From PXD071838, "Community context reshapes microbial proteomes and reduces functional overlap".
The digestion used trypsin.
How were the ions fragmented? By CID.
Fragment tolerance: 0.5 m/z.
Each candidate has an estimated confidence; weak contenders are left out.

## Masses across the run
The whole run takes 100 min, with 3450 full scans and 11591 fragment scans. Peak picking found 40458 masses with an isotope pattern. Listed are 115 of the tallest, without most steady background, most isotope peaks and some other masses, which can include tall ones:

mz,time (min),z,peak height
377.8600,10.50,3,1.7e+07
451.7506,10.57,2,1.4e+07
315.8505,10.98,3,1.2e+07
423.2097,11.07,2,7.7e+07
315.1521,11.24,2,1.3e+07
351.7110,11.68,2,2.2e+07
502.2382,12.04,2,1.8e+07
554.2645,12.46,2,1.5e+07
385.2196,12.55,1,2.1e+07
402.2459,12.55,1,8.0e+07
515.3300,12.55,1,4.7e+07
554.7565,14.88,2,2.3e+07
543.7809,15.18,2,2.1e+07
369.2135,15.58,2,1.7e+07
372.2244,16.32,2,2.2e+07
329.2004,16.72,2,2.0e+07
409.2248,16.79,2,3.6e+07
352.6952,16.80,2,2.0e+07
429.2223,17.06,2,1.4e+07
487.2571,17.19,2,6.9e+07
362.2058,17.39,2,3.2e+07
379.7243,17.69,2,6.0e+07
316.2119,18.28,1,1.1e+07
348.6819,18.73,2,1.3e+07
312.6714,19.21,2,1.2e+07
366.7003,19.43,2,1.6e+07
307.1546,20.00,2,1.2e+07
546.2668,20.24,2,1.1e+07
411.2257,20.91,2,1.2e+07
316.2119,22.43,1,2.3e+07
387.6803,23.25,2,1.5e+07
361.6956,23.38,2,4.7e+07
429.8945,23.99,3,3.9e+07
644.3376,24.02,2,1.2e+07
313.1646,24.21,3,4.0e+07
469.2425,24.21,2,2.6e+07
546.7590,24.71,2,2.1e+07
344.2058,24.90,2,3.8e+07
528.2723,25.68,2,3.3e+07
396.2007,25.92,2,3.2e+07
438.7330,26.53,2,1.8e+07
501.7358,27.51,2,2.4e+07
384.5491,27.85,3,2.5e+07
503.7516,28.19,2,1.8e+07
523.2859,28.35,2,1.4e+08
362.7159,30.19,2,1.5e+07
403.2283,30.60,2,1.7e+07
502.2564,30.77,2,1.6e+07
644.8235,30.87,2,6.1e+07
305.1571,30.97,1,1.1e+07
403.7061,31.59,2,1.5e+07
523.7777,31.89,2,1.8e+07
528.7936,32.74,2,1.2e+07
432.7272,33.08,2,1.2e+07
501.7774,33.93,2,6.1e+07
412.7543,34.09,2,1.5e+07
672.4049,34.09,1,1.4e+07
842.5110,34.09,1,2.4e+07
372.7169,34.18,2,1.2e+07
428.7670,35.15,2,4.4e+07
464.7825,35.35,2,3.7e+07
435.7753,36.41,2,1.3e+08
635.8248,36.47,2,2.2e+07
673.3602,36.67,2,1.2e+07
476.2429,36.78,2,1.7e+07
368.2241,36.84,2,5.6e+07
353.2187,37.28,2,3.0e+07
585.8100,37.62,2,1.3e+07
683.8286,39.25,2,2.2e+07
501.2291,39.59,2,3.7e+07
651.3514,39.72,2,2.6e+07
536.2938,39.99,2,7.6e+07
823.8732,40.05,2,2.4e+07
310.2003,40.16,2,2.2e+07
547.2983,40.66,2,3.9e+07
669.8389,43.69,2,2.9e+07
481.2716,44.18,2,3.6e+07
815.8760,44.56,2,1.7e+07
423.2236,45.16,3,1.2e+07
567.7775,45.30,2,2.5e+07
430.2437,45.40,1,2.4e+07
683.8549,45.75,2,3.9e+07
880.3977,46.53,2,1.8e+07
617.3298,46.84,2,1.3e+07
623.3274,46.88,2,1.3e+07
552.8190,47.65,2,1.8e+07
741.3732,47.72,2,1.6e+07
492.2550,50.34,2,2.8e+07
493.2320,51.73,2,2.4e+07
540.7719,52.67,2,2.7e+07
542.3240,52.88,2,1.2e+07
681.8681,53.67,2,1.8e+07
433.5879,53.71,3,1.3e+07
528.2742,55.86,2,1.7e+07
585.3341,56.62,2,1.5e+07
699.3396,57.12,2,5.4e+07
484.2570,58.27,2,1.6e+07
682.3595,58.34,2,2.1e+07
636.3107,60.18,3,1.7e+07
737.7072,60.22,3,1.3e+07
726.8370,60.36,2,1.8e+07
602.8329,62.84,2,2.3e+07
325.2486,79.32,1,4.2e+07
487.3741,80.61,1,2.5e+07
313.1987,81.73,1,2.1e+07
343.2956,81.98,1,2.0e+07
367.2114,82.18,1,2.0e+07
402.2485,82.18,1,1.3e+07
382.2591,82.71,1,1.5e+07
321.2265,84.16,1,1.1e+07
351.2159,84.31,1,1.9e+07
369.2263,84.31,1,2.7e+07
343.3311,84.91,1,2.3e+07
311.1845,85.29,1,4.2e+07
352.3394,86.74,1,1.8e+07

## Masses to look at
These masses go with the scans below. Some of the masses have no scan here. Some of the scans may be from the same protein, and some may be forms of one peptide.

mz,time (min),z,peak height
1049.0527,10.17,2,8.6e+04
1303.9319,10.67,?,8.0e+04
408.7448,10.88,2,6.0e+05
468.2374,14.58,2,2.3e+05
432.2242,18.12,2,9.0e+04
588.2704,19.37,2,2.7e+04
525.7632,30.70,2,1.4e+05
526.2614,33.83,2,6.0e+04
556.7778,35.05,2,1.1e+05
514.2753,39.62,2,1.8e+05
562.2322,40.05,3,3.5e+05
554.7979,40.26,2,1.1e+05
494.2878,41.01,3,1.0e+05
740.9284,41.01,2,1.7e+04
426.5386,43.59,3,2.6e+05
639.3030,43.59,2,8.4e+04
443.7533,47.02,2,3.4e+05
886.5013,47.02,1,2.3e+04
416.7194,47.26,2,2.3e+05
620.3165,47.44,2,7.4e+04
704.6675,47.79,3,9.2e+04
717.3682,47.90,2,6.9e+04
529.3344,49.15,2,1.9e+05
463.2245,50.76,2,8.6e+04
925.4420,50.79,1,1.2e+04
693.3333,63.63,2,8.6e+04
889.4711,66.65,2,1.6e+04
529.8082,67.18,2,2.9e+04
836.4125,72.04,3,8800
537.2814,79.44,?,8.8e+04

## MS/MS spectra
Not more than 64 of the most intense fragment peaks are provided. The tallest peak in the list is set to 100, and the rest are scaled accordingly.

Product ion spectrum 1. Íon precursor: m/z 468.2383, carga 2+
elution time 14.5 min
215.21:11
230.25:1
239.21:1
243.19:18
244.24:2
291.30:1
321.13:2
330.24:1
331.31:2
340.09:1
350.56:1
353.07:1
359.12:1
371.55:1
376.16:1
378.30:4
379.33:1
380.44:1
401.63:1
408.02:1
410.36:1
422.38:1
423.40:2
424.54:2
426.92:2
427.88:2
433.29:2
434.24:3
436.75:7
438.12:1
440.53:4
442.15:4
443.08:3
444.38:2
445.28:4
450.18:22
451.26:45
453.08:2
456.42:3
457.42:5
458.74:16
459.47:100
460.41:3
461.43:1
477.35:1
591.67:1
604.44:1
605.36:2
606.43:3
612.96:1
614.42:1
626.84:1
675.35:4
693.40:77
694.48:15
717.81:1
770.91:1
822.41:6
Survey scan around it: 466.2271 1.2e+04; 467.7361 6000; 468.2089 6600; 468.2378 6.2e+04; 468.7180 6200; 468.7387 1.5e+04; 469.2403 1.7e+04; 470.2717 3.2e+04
Marked peaks: 378.30 (y4) | 606.43 (y6) | 693.40 (y7) | 822.41 (y8) | 243.19 (b2) | 675.35 (y7-H2O) | 215.21 (a2) | 459.47 (parent-H2O++) | 379.33 (y4 iso1) | 694.48 (y7 iso1)
Candidate sequences:
  IESEVSGSK	very high
From: Beta-galactosidase (SAMN02745229_03263, A0A1M6C3T4, Butyrivibrio fibrisolvens)

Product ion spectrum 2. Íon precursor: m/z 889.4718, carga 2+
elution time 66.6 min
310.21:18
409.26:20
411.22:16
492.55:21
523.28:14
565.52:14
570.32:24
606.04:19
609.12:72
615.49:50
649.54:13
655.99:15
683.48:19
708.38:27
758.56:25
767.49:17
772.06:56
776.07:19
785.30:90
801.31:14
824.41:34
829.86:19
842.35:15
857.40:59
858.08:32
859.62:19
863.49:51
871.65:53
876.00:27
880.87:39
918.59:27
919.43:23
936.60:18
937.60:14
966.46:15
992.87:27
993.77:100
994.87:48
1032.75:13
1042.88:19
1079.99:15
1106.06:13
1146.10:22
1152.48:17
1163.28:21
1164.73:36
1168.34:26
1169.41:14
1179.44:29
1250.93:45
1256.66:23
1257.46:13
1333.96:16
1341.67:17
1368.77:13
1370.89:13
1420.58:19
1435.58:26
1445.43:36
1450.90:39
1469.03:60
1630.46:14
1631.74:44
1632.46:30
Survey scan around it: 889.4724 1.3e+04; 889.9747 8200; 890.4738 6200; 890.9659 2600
Marked peaks: 310.21 (y2) | 409.26 (y3) | 708.38 (y6) | 936.60 (y8) | 993.77 (y9) | 1250.93 (y12) | 615.49 (b6) | 785.30 (b8) | 842.35 (b9) | 1256.66 (b13) | 1469.03 (b15) | 1631.74 (b16) | 918.59 (y8-H2O) | 411.22 (b4-H2O) | 767.49 (b8-H2O) | 824.41 (b9-H2O) | 1152.48 (b12-NH3) | 1450.90 (b15-H2O) | 880.87 (parent-H2O++) | 994.87 (y9 iso1)
Candidate sequences:
  EADIVSGIGNNVSLVYK	very high
From: Beta-galactosidase (SAMN02745229_03263, A0A1M6C3T4, Butyrivibrio fibrisolvens)

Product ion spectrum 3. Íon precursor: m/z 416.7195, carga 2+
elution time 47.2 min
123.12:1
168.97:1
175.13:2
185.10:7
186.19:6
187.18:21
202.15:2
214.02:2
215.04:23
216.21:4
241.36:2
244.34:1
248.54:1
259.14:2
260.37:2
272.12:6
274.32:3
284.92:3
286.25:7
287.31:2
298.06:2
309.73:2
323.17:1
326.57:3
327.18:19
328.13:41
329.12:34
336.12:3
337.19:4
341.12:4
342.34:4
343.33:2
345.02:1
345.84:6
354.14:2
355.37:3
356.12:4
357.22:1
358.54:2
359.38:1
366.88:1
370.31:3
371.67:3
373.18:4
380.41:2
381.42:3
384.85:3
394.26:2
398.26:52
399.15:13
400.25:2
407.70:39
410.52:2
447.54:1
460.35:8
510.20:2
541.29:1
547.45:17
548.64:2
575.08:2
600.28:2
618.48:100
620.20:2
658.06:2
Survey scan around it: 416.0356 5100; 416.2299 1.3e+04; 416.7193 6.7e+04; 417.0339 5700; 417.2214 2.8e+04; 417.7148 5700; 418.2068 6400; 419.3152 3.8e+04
Marked peaks: 274.32 (y2) | 460.35 (y3) | 547.45 (y4) | 618.48 (y5) | 309.73 (y5++) | 215.04 (b2) | 286.25 (b3) | 373.18 (b4) | 187.18 (a2) | 407.70 (parent-H2O++) | 548.64 (y4 iso1)
Candidate sequences:
  DVASWVR	very high
From: Beta-galactosidase (SAMN02745229_03263, A0A1M6C3T4, Butyrivibrio fibrisolvens)

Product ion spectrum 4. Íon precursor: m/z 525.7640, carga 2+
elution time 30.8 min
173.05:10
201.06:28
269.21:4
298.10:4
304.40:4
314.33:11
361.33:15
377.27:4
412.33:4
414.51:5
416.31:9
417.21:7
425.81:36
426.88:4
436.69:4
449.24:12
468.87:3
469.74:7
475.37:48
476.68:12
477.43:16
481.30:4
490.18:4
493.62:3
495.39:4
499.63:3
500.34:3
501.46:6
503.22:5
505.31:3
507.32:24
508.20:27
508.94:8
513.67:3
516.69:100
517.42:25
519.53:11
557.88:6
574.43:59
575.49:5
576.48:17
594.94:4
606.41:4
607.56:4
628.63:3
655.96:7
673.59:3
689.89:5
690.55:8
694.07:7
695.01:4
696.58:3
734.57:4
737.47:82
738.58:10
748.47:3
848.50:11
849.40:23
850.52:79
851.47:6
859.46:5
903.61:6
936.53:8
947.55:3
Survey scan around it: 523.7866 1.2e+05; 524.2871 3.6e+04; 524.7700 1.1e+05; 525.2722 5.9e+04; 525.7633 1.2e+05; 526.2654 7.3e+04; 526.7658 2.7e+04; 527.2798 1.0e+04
Marked peaks: 304.40 (y2) | 361.33 (y3) | 475.37 (y4) | 574.43 (y5) | 737.47 (y6) | 850.52 (y7) | 425.81 (y7++) | 314.33 (b3) | 477.43 (b4) | 576.48 (b5) | 690.55 (b6) | 859.46 (b8-NH3) | 848.50 (a8) | 516.69 (parent-H2O++) | 575.49 (y5 iso1) | 738.58 (y6 iso1) | 851.47 (y7 iso1)
Candidate sequences:
  AELYVNGER	very high
From: Beta-galactosidase (SAMN02745229_03263, A0A1M6C3T4, Butyrivibrio fibrisolvens)

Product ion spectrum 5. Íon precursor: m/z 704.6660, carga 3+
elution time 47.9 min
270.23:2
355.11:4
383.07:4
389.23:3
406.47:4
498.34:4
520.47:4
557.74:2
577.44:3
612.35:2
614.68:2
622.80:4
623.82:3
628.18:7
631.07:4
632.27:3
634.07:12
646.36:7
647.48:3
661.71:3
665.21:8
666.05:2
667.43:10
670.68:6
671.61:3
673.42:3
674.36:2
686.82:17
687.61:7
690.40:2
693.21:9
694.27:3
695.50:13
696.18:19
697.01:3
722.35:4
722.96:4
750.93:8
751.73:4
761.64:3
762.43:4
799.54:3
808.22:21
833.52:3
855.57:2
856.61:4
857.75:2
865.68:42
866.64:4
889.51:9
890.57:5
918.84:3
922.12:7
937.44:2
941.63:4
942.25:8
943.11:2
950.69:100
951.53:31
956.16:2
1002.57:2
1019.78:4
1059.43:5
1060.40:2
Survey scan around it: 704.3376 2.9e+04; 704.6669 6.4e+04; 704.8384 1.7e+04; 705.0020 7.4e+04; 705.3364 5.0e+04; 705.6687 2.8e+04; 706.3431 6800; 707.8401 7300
Marked peaks: 665.21 (y12++) | 722.35 (y13++) | 750.93 (y14++) | 808.22 (y15++) | 865.68 (y16++) | 922.12 (y17++) | 950.69 (y18++) | 634.07 (y18+++) | 667.43 (y19+++) | 270.23 (b3) | 498.34 (b5) | 612.35 (b6) | 942.25 (y18-NH3++)
Candidate sequences:
  LVGLDNGDSSDLDSYKGNSR	very high
From: Beta-galactosidase (SAMN02745229_03263, A0A1M6C3T4, Butyrivibrio fibrisolvens)

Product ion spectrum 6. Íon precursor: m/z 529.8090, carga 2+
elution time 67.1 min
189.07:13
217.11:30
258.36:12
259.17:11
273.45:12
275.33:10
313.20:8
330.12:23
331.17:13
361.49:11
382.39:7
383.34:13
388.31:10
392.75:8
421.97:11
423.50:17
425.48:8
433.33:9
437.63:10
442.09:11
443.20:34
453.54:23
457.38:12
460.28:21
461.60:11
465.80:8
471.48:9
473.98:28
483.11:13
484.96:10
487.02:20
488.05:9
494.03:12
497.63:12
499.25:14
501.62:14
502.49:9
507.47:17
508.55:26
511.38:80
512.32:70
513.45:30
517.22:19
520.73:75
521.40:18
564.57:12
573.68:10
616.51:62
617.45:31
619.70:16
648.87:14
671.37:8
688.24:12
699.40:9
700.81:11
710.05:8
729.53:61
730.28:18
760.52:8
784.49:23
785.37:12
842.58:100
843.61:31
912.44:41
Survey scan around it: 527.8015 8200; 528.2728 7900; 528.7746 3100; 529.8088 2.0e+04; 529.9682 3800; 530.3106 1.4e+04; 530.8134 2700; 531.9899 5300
Marked peaks: 275.33 (y2) | 388.31 (y3) | 616.51 (y5) | 729.53 (y6) | 842.58 (y7) | 421.97 (y7++) | 217.11 (b2) | 330.12 (b3) | 443.20 (b4) | 671.37 (b6) | 784.49 (b7) | 912.44 (b8) | 313.20 (b3-NH3) | 425.48 (b4-H2O) | 189.07 (a2) | 520.73 (parent-H2O++) | 617.45 (y5 iso1) | 785.37 (b7 iso1) | 843.61 (y7 iso1)
Candidate sequences:
  SELLDILQK	very high
From: Histidinol dehydrogenase (hisD, A0A1M5ZGF0, Butyrivibrio fibrisolvens)

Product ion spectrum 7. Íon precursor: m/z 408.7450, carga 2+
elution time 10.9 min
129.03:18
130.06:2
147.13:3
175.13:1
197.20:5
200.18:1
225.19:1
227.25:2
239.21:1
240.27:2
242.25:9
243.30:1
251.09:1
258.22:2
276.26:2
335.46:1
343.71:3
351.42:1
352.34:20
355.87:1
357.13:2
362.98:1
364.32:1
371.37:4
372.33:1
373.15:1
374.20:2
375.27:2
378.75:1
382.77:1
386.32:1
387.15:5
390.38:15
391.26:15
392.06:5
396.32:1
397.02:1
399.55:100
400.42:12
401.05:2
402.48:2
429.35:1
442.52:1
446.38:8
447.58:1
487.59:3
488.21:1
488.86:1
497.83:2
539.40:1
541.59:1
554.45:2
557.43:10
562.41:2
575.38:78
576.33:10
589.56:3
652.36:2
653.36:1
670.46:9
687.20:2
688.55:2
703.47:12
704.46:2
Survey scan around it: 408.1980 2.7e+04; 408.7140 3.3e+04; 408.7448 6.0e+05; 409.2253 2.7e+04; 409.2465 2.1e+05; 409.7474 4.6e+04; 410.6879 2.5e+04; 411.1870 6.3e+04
Marked peaks: 147.13 (y1) | 375.27 (y3) | 446.38 (y4) | 575.38 (y5) | 703.47 (y6) | 352.34 (y6++) | 242.25 (b2) | 371.37 (b3) | 670.46 (b6) | 557.43 (y5-H2O) | 399.55 (parent-H2O++) | 372.33 (b3 iso1) | 576.33 (y5 iso1) | 704.46 (y6 iso1)
Candidate sequences:
  IKEAVEK	high

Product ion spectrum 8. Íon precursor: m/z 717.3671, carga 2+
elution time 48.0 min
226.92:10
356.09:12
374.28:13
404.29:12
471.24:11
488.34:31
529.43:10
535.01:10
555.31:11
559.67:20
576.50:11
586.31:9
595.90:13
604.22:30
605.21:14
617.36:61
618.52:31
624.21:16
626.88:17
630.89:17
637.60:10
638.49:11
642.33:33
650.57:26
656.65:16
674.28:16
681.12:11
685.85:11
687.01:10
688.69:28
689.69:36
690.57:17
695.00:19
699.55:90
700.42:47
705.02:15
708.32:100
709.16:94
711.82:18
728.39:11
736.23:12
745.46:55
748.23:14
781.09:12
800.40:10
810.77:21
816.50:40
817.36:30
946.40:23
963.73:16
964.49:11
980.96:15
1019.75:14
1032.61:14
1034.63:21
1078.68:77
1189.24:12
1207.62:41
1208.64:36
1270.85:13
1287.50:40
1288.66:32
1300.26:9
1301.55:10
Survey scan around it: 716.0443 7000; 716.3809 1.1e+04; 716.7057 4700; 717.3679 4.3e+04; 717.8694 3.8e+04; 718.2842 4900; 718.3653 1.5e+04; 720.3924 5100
Marked peaks: 374.28 (y3) | 488.34 (y4) | 617.36 (y5) | 745.46 (y6) | 816.50 (y7) | 963.73 (y8) | 1078.68 (y9) | 1207.62 (y10) | 356.09 (b3) | 471.24 (b4) | 946.40 (b8) | 1287.50 (b11) | 728.39 (y6-NH3) | 800.40 (b7-NH3) | 708.32 (parent-H2O++) | 1208.64 (y10 iso1) | 1288.66 (b11 iso1)
Candidate sequences:
  IIEDFAQENNIK	very high
From: Glycine--tRNA ligase (glyQS, A0A1M5ZIQ0, Butyrivibrio fibrisolvens)

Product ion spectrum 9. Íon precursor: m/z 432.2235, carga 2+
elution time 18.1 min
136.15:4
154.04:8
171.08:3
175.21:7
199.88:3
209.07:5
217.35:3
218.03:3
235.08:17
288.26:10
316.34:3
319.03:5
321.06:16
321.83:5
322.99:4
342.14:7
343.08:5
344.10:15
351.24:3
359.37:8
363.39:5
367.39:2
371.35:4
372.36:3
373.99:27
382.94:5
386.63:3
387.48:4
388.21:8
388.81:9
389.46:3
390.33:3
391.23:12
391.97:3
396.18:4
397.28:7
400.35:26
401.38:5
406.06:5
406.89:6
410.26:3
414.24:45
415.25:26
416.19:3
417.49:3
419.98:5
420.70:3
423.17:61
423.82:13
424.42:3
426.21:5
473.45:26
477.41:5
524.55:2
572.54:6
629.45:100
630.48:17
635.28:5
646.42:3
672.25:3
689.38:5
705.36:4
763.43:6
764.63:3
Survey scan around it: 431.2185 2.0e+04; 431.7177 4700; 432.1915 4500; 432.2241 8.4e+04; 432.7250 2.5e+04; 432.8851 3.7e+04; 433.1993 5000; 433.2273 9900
Marked peaks: 175.21 (y1) | 288.26 (y2) | 359.37 (y3) | 473.45 (y4) | 629.45 (y6) | 388.81 (y7++) | 235.08 (b2) | 391.23 (b4) | 689.38 (b7) | 423.17 (parent-H2O++) | 630.48 (y6 iso1)
Candidate sequences:
  SM(ox)GVNAIR	very high
From: Beta-galactosidase (SAMN02745229_03263, A0A1M6C3T4, Butyrivibrio fibrisolvens)

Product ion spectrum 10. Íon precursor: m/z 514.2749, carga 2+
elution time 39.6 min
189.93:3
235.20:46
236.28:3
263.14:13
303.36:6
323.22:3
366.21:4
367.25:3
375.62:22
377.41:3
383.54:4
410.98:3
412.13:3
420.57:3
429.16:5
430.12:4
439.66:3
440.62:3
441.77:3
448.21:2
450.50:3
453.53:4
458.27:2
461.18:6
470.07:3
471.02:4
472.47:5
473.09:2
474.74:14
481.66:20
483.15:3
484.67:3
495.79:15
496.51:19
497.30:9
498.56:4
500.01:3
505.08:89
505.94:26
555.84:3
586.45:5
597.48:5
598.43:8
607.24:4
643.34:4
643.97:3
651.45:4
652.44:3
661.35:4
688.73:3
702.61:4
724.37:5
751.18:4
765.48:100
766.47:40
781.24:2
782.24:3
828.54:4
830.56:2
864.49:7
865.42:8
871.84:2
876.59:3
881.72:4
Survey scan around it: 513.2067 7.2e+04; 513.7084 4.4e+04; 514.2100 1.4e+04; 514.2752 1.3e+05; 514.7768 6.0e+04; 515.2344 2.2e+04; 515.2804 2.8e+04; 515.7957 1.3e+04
Marked peaks: 765.48 (y6) | 263.14 (b2) | 782.24 (b6) | 235.20 (a2) | 505.08 (parent-H2O++) | 766.47 (y6 iso1)
Candidate sequences:
  YVNEYLVK	high
From: Beta-galactosidase (SAMN02745229_03263, A0A1M6C3T4, Butyrivibrio fibrisolvens)

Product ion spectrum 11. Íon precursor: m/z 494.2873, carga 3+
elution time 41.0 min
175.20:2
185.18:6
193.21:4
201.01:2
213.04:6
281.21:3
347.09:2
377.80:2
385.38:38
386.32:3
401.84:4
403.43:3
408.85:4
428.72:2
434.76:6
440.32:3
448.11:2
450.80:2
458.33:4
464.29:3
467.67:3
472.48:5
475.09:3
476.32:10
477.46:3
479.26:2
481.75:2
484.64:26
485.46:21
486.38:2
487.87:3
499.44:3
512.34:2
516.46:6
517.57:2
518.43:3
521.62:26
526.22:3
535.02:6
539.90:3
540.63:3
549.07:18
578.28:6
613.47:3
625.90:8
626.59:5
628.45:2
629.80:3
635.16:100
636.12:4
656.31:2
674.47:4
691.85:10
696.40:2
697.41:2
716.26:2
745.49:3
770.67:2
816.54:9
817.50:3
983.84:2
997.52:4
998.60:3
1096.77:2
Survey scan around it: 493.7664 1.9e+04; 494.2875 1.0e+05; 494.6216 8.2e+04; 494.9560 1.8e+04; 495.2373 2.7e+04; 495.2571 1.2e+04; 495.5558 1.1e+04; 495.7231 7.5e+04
Marked peaks: 175.20 (y1) | 385.38 (y3) | 613.47 (y5) | 521.62 (y9++) | 635.16 (y11++) | 691.85 (y12++) | 440.32 (b4) | 434.76 (b8++) | 997.52 (b9) | 499.44 (b9++) | 1096.77 (b10) | 549.07 (b10++) | 625.90 (y11-H2O++) | 185.18 (a2) | 484.64 (y4 or y8-NH3++) | 386.32 (y3 iso1) | 998.60 (b9 iso1)
Candidate sequences:
  VINLGQKDEVPIR	very high
From: Beta-galactosidase (SAMN02745229_03263, A0A1M6C3T4, Butyrivibrio fibrisolvens)

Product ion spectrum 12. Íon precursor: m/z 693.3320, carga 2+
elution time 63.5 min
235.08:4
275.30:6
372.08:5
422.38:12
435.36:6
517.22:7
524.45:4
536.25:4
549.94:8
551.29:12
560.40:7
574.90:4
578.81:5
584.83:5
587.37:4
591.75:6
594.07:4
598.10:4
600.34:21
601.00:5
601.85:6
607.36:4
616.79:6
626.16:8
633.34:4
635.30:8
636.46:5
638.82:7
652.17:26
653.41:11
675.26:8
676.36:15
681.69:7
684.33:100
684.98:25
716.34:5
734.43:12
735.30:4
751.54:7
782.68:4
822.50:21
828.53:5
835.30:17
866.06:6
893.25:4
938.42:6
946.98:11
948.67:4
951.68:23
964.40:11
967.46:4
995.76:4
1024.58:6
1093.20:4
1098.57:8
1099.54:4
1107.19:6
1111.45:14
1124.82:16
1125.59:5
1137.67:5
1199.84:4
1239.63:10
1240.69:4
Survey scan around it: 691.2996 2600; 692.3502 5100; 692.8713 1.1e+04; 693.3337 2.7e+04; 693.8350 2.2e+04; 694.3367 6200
Marked peaks: 275.30 (y3) | 422.38 (y4) | 551.29 (y5) | 652.17 (y6) | 751.54 (y7) | 822.50 (y8) | 951.68 (y9) | 1098.57 (y10) | 549.94 (y10++) | 600.34 (y11++) | 435.36 (b4) | 734.43 (b7) | 835.30 (b8) | 964.40 (b9) | 1111.45 (b10) | 1239.63 (b12) | 716.34 (b7-H2O) | 536.25 (a5) | 684.33 (parent-H2O++) | 735.30 (b7 iso1) | 1099.54 (y10 iso1) | 1240.69 (b12 iso1)
Candidate sequences:
  DATFEAVTEFGAK	very high
From: Beta-galactosidase (SAMN02745229_03263, A0A1M6C3T4, Butyrivibrio fibrisolvens)

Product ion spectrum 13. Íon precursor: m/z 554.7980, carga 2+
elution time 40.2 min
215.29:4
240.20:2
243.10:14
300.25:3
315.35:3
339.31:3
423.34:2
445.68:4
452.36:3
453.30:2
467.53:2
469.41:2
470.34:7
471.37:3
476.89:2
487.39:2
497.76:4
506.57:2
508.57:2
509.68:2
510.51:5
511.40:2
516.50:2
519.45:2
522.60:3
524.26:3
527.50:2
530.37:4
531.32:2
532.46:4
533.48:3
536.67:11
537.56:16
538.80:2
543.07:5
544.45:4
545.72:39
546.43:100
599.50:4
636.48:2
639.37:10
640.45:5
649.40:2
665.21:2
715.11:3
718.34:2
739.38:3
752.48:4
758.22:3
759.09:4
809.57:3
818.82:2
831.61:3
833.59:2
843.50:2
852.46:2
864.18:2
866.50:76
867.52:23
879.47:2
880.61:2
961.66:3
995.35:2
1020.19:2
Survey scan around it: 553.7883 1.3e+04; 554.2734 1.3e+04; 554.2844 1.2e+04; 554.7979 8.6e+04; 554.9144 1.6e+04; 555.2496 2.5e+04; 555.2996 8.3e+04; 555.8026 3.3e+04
Marked peaks: 510.51 (y4) | 639.37 (y5) | 752.48 (y6) | 809.57 (y7) | 866.50 (y8) | 243.10 (b2) | 300.25 (b3) | 470.34 (b5) | 599.50 (b6) | 339.31 (b4-H2O) | 452.36 (b5-H2O) | 215.29 (a2) | 545.72 (parent-H2O++) | 471.37 (b5 iso1) | 511.40 (y4 iso1) | 640.45 (y5 iso1) | 867.52 (y8 iso1)
Candidate sequences:
  LEGGIEYTVK	very high
From: Beta-galactosidase (SAMN02745229_03263, A0A1M6C3T4, Butyrivibrio fibrisolvens)

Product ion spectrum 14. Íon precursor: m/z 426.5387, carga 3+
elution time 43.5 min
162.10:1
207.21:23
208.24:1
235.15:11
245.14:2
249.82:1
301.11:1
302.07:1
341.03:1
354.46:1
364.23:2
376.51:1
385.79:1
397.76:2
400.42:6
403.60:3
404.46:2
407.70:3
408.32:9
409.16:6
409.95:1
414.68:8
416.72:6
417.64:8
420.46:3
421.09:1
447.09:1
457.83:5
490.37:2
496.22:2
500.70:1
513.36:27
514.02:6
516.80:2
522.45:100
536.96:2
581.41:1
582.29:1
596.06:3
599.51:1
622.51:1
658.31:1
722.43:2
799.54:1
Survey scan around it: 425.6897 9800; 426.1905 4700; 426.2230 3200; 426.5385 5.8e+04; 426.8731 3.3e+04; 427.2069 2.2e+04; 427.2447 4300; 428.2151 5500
Marked peaks: 400.42 (y7++) | 457.83 (y8++) | 522.45 (y9++) | 596.06 (y10++) | 235.15 (b2) | 364.23 (b3) | 513.36 (y9-H2O++) | 207.21 (a2)
Candidate sequences:
  SFEDSIEHSVK	very high
From: Beta-galactosidase (SAMN02745229_03263, A0A1M6C3T4, Butyrivibrio fibrisolvens)

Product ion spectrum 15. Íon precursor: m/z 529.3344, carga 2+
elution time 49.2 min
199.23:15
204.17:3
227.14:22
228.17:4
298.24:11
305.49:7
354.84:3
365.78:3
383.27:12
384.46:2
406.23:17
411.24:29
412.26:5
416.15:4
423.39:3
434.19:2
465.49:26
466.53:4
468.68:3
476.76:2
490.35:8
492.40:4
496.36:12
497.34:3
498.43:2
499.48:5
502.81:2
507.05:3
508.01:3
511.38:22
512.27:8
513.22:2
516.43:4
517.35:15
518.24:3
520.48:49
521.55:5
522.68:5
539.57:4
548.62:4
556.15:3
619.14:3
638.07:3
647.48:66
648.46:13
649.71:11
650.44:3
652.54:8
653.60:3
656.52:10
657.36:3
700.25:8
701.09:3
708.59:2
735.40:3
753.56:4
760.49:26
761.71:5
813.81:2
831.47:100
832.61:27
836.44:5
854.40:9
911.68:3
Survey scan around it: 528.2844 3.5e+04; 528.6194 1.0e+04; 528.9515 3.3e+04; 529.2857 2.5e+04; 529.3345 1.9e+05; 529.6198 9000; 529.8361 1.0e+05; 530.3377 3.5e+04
Marked peaks: 204.17 (y2) | 406.23 (y4) | 647.48 (y6) | 760.49 (y7) | 831.47 (y8) | 227.14 (b2) | 298.24 (b3) | 411.24 (b4) | 652.54 (b6) | 753.56 (b7) | 854.40 (b8) | 911.68 (b9) | 517.35 (y5-NH3) | 735.40 (b7-H2O) | 836.44 (b8-H2O) | 199.23 (a2) | 383.27 (a4) | 496.36 (a5) | 520.48 (parent-H2O++) | 412.26 (b4 iso1) | 518.24 (y5-NH3 iso1) | 648.46 (y6 iso1) | 653.60 (b6 iso1) | 832.61 (y8 iso1)
Candidate sequences:
  LLAIIQTTGK	very high
From: Beta-galactosidase (SAMN02745229_03263, A0A1M6C3T4, Butyrivibrio fibrisolvens)

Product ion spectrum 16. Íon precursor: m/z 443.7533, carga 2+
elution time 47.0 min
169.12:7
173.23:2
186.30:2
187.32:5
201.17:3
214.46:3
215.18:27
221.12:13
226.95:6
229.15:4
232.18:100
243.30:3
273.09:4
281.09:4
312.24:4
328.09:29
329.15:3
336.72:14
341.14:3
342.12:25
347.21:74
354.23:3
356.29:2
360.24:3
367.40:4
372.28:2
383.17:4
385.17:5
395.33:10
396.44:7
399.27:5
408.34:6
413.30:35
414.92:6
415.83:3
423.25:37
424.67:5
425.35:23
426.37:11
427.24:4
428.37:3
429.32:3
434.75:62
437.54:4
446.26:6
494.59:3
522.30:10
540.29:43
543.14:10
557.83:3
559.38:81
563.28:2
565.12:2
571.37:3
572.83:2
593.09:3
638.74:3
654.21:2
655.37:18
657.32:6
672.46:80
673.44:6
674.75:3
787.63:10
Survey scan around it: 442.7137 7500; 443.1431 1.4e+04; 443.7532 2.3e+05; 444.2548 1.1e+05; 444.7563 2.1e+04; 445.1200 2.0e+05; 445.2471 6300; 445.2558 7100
Marked peaks: 232.18 (y2) | 347.21 (y3) | 446.26 (y4) | 559.38 (y5) | 672.46 (y6) | 336.72 (y6++) | 787.63 (y7) | 215.18 (b2) | 328.09 (b3) | 540.29 (b5) | 655.37 (b6) | 423.25 (b4-H2O) | 522.30 (b5-H2O) | 434.75 (parent-H2O++) | 673.44 (y6 iso1)
Candidate sequences:
  VDLLVDGR	very high
From: Beta-galactosidase (SAMN02745229_03263, A0A1M6C3T4, Butyrivibrio fibrisolvens)

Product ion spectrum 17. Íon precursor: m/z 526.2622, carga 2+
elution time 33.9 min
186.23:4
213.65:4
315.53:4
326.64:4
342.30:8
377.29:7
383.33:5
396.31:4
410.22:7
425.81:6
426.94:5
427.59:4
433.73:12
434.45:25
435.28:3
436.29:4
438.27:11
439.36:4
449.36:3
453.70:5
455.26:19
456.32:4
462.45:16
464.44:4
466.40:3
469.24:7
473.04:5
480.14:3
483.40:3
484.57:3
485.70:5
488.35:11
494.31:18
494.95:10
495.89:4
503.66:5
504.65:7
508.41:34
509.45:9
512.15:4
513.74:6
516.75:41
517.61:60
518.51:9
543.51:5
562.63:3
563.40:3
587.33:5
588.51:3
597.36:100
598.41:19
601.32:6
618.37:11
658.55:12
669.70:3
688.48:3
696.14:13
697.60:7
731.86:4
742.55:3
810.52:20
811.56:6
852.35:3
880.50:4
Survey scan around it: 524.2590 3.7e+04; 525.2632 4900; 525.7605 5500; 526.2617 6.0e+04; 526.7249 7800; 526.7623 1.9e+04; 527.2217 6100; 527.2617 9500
Marked peaks: 377.29 (y3) | 434.45 (y4) | 597.36 (y5) | 810.52 (y7) | 462.45 (y8++) | 455.26 (b5) | 618.37 (b6) | 438.27 (b5-NH3) | 601.32 (b6-NH3) | 517.61 (parent-H2O++) | 435.28 (y4 iso1) | 439.36 (b5-NH3 iso1) | 456.32 (b5 iso1) | 598.41 (y5 iso1) | 811.56 (y7 iso1)
Candidate sequences:
  AGINVYGSDR	very high
From: UDP-N-acetylmuramate--alanine ligase (SAMN02745229_01380, A0A1M5XXU1, Butyrivibrio fibrisolvens)

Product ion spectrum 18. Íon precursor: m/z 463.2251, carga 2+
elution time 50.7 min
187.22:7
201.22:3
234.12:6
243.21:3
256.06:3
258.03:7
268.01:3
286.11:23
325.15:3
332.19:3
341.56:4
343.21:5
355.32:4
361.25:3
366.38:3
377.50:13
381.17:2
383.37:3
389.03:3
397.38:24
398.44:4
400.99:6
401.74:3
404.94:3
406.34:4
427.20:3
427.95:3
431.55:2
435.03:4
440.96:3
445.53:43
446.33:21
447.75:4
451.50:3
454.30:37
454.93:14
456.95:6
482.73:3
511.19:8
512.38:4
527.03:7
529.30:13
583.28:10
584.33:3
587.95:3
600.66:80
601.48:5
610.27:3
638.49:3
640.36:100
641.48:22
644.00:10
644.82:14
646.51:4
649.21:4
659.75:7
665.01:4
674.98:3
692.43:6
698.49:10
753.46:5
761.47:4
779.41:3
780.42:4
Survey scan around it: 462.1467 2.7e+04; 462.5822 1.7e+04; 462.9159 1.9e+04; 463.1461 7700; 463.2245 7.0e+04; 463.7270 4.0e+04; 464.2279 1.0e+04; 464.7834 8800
Marked peaks: 234.12 (y2) | 397.38 (y3) | 583.28 (y4) | 640.36 (y5) | 753.46 (y6) | 377.50 (y6++) | 286.11 (b3) | 343.21 (b4) | 529.30 (b5) | 692.43 (b6) | 779.41 (b7) | 325.15 (b4-H2O) | 511.19 (b5-H2O) | 454.30 (parent-H2O++) | 398.44 (y3 iso1) | 584.33 (y4 iso1) | 641.48 (y5 iso1)
Candidate sequences:
  DGLGWYSK	very high
From: Beta-galactosidase (SAMN02745229_03263, A0A1M6C3T4, Butyrivibrio fibrisolvens)

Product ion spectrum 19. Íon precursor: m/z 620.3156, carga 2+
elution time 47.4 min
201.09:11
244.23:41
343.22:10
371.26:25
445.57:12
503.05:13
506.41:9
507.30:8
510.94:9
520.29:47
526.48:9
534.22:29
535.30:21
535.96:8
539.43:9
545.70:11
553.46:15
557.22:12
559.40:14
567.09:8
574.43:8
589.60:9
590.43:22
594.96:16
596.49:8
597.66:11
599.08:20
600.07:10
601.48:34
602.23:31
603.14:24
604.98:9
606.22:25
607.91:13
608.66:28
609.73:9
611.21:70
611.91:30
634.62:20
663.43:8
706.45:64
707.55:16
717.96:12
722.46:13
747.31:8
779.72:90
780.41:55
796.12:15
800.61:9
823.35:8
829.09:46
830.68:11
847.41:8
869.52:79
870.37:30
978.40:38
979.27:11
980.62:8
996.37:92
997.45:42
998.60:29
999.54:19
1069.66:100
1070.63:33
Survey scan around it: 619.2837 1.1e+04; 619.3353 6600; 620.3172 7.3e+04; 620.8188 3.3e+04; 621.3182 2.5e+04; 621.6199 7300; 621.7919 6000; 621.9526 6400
Marked peaks: 244.23 (y2) | 559.40 (y5) | 706.45 (y6) | 869.52 (y7) | 1069.66 (y9) | 371.26 (b4) | 534.22 (b5) | 980.62 (y8-H2O) | 663.43 (b6-H2O) | 343.22 (y3 or a4) | 611.21 (parent-H2O++) | 707.55 (y6 iso1) | 870.37 (y7 iso1) | 1070.63 (y9 iso1)
Candidate sequences:
  VAAEYFDTVPK	very high
From: Radical SAM family uncharacterized protein (SAMN02745229_02263, A0A1M5ZGD0, Butyrivibrio fibrisolvens)

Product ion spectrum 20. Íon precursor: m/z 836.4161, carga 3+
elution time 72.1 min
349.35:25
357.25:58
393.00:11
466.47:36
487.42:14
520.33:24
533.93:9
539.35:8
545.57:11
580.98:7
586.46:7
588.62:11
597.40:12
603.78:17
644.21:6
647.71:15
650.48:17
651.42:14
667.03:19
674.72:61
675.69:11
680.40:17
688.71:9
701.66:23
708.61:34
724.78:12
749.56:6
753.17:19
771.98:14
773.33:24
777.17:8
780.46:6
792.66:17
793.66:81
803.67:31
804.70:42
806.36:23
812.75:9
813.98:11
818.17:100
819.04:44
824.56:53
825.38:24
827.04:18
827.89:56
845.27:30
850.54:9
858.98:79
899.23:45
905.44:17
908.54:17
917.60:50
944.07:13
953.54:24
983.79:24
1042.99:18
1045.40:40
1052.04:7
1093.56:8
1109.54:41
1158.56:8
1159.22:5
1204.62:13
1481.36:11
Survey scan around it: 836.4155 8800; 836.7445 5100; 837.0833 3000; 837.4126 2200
Marked peaks: 773.33 (y7) | 588.62 (y11++) | 845.27 (y16++) | 818.17 (b7) | 905.44 (b8) | 1204.62 (b11) | 667.03 (b12++) | 724.78 (b13++) | 753.17 (b14++) | 803.67 (b15++) | 917.60 (b17++) | 1045.40 (b20++) | 1109.54 (b21++) | 586.46 (y5-NH3) | 858.98 (b16-H2O++) | 908.54 (b17-H2O++) | 944.07 (b18-H2O++) | 819.04 (b7 iso1)
Candidate sequences:
  DLAYLEISALDKDGTEVANAQDR	very high
From: Beta-galactosidase (SAMN02745229_03263, A0A1M6C3T4, Butyrivibrio fibrisolvens)

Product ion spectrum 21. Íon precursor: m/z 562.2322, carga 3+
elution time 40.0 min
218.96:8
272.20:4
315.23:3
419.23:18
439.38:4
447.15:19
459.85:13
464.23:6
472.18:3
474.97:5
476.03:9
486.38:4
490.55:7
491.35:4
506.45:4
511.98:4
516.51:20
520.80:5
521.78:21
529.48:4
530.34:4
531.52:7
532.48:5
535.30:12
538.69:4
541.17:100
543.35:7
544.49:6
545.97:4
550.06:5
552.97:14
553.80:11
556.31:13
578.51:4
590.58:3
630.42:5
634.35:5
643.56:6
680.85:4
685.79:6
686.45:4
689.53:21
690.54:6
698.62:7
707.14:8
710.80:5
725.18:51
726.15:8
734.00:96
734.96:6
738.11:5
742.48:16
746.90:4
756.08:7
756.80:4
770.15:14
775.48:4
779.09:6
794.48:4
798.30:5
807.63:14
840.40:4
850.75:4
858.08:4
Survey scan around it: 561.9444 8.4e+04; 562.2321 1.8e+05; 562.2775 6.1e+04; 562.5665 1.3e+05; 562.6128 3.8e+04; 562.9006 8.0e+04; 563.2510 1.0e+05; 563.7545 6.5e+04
Marked peaks: none made
Candidate sequences: no reliable match

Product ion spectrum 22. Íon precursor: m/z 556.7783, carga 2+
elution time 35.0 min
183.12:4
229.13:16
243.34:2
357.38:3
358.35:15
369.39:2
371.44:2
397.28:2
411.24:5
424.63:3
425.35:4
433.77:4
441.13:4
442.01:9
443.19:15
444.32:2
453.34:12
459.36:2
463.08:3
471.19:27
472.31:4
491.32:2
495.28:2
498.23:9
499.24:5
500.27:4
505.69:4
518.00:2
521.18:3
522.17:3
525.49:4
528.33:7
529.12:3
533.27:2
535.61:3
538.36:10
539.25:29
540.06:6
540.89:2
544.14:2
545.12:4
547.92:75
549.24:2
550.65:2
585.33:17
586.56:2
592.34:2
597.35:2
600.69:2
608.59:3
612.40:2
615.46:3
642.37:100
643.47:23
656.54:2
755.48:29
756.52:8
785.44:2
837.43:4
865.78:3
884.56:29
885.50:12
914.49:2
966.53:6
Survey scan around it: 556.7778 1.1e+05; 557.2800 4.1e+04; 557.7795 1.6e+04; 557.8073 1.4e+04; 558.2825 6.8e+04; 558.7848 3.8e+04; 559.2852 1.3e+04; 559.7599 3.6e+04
Marked peaks: 411.24 (y3) | 498.23 (y4) | 585.33 (y5) | 642.37 (y6) | 755.48 (y7) | 884.56 (y8) | 229.13 (b2) | 358.35 (b3) | 471.19 (b4) | 528.33 (b5) | 615.46 (b6) | 966.53 (b9) | 453.34 (b4-H2O) | 597.35 (b6-H2O) | 837.43 (a8) | 443.19 (y8++ or a4) | 547.92 (parent-H2O++) | 472.31 (b4 iso1) | 643.47 (y6 iso1) | 756.52 (y7 iso1) | 885.50 (y8 iso1)
Candidate sequences:
  LDEIGSSYTK	very high
From: Beta-galactosidase (SAMN02745229_03263, A0A1M6C3T4, Butyrivibrio fibrisolvens)

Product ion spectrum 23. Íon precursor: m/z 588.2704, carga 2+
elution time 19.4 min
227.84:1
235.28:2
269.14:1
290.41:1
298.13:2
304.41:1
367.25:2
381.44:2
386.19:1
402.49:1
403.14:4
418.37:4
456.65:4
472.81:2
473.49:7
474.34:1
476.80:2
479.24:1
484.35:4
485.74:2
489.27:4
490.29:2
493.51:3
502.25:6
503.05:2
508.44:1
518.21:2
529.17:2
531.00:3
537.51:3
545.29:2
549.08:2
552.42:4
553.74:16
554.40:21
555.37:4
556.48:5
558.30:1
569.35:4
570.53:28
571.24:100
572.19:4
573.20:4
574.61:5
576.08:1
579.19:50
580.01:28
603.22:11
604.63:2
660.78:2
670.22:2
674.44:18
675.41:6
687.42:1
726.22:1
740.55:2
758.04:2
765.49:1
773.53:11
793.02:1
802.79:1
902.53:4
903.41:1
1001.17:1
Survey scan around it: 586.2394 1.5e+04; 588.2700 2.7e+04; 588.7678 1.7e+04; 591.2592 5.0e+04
Marked peaks: 418.37 (y3) | 489.27 (y4) | 603.22 (y5) | 674.44 (y6) | 773.53 (y7) | 902.53 (y8) | 531.00 (y10++) | 403.14 (b4) | 502.25 (b5) | 573.20 (b6) | 484.35 (b5-H2O) | 545.29 (a6) | 579.19 (parent-H2O++) | 503.05 (b5 iso1) | 675.41 (y6 iso1) | 903.41 (y8 iso1)
Candidate sequences:
  DGTEVANAQDR	very high
From: Beta-galactosidase (SAMN02745229_03263, A0A1M6C3T4, Butyrivibrio fibrisolvens)

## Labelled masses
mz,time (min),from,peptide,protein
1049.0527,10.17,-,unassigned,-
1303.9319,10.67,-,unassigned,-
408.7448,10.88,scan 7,IKEAVEK,-
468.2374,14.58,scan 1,IESEVSGSK,Beta-galactosidase (A0A1M6C3T4)
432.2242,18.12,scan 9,SM(ox)GVNAIR,Beta-galactosidase (A0A1M6C3T4)
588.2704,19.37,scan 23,DGTEVANAQDR,Beta-galactosidase (A0A1M6C3T4)
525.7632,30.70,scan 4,AELYVNGER,Beta-galactosidase (A0A1M6C3T4)
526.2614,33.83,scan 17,AGINVYGSDR,UDP-N-acetylmuramate--alanine ligase (A0A1M5XXU1)
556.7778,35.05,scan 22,LDEIGSSYTK,Beta-galactosidase (A0A1M6C3T4)
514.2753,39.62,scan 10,YVNEYLVK,Beta-galactosidase (A0A1M6C3T4)
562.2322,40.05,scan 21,unassigned,-
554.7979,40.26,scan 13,LEGGIEYTVK,Beta-galactosidase (A0A1M6C3T4)
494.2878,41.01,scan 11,VINLGQKDEVPIR,Beta-galactosidase (A0A1M6C3T4)
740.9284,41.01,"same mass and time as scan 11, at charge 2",VINLGQKDEVPIR,Beta-galactosidase (A0A1M6C3T4)
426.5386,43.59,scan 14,SFEDSIEHSVK,Beta-galactosidase (A0A1M6C3T4)
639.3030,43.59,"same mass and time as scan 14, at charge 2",SFEDSIEHSVK,Beta-galactosidase (A0A1M6C3T4)
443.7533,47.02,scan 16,VDLLVDGR,Beta-galactosidase (A0A1M6C3T4)
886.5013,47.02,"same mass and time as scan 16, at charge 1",VDLLVDGR,Beta-galactosidase (A0A1M6C3T4)
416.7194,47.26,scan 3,DVASWVR,Beta-galactosidase (A0A1M6C3T4)
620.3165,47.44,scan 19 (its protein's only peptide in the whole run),VAAEYFDTVPK,Radical SAM family uncharacterized protein (A0A1M5ZGD0) (rests on one peptide)
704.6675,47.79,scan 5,LVGLDNGDSSDLDSYKGNSR,Beta-galactosidase (A0A1M6C3T4)
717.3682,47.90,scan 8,IIEDFAQENNIK,glyQS
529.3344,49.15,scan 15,LLAIIQTTGK,Beta-galactosidase (A0A1M6C3T4)
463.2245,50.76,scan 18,DGLGWYSK,Beta-galactosidase (A0A1M6C3T4)
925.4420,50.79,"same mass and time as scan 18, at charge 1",DGLGWYSK,Beta-galactosidase (A0A1M6C3T4)
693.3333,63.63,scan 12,DATFEAVTEFGAK,Beta-galactosidase (A0A1M6C3T4)
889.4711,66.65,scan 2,EADIVSGIGNNVSLVYK,Beta-galactosidase (A0A1M6C3T4)
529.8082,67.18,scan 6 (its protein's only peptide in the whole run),SELLDILQK,hisD (rests on one peptide)
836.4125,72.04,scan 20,DLAYLEISALDKDGTEVANAQDR,Beta-galactosidase (A0A1M6C3T4)
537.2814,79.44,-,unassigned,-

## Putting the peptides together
- Scans 1, 2, 3, 4, 5, 9, 10, 11, 12, 13, 14, 15, 16, 18, 20, 22 and 23: 17 peptides of Beta-galactosidase (SAMN02745229_03263, A0A1M6C3T4, Butyrivibrio fibrisolvens). These scans cover residues 50-57, 167-175, 221-228, 245-252, 313-320, 369-375, 605-613, 686-708, 719-738, 745-754, 780-800, 804-813, 831-843, 878-890 and 1090-1106 of its 1189 residues.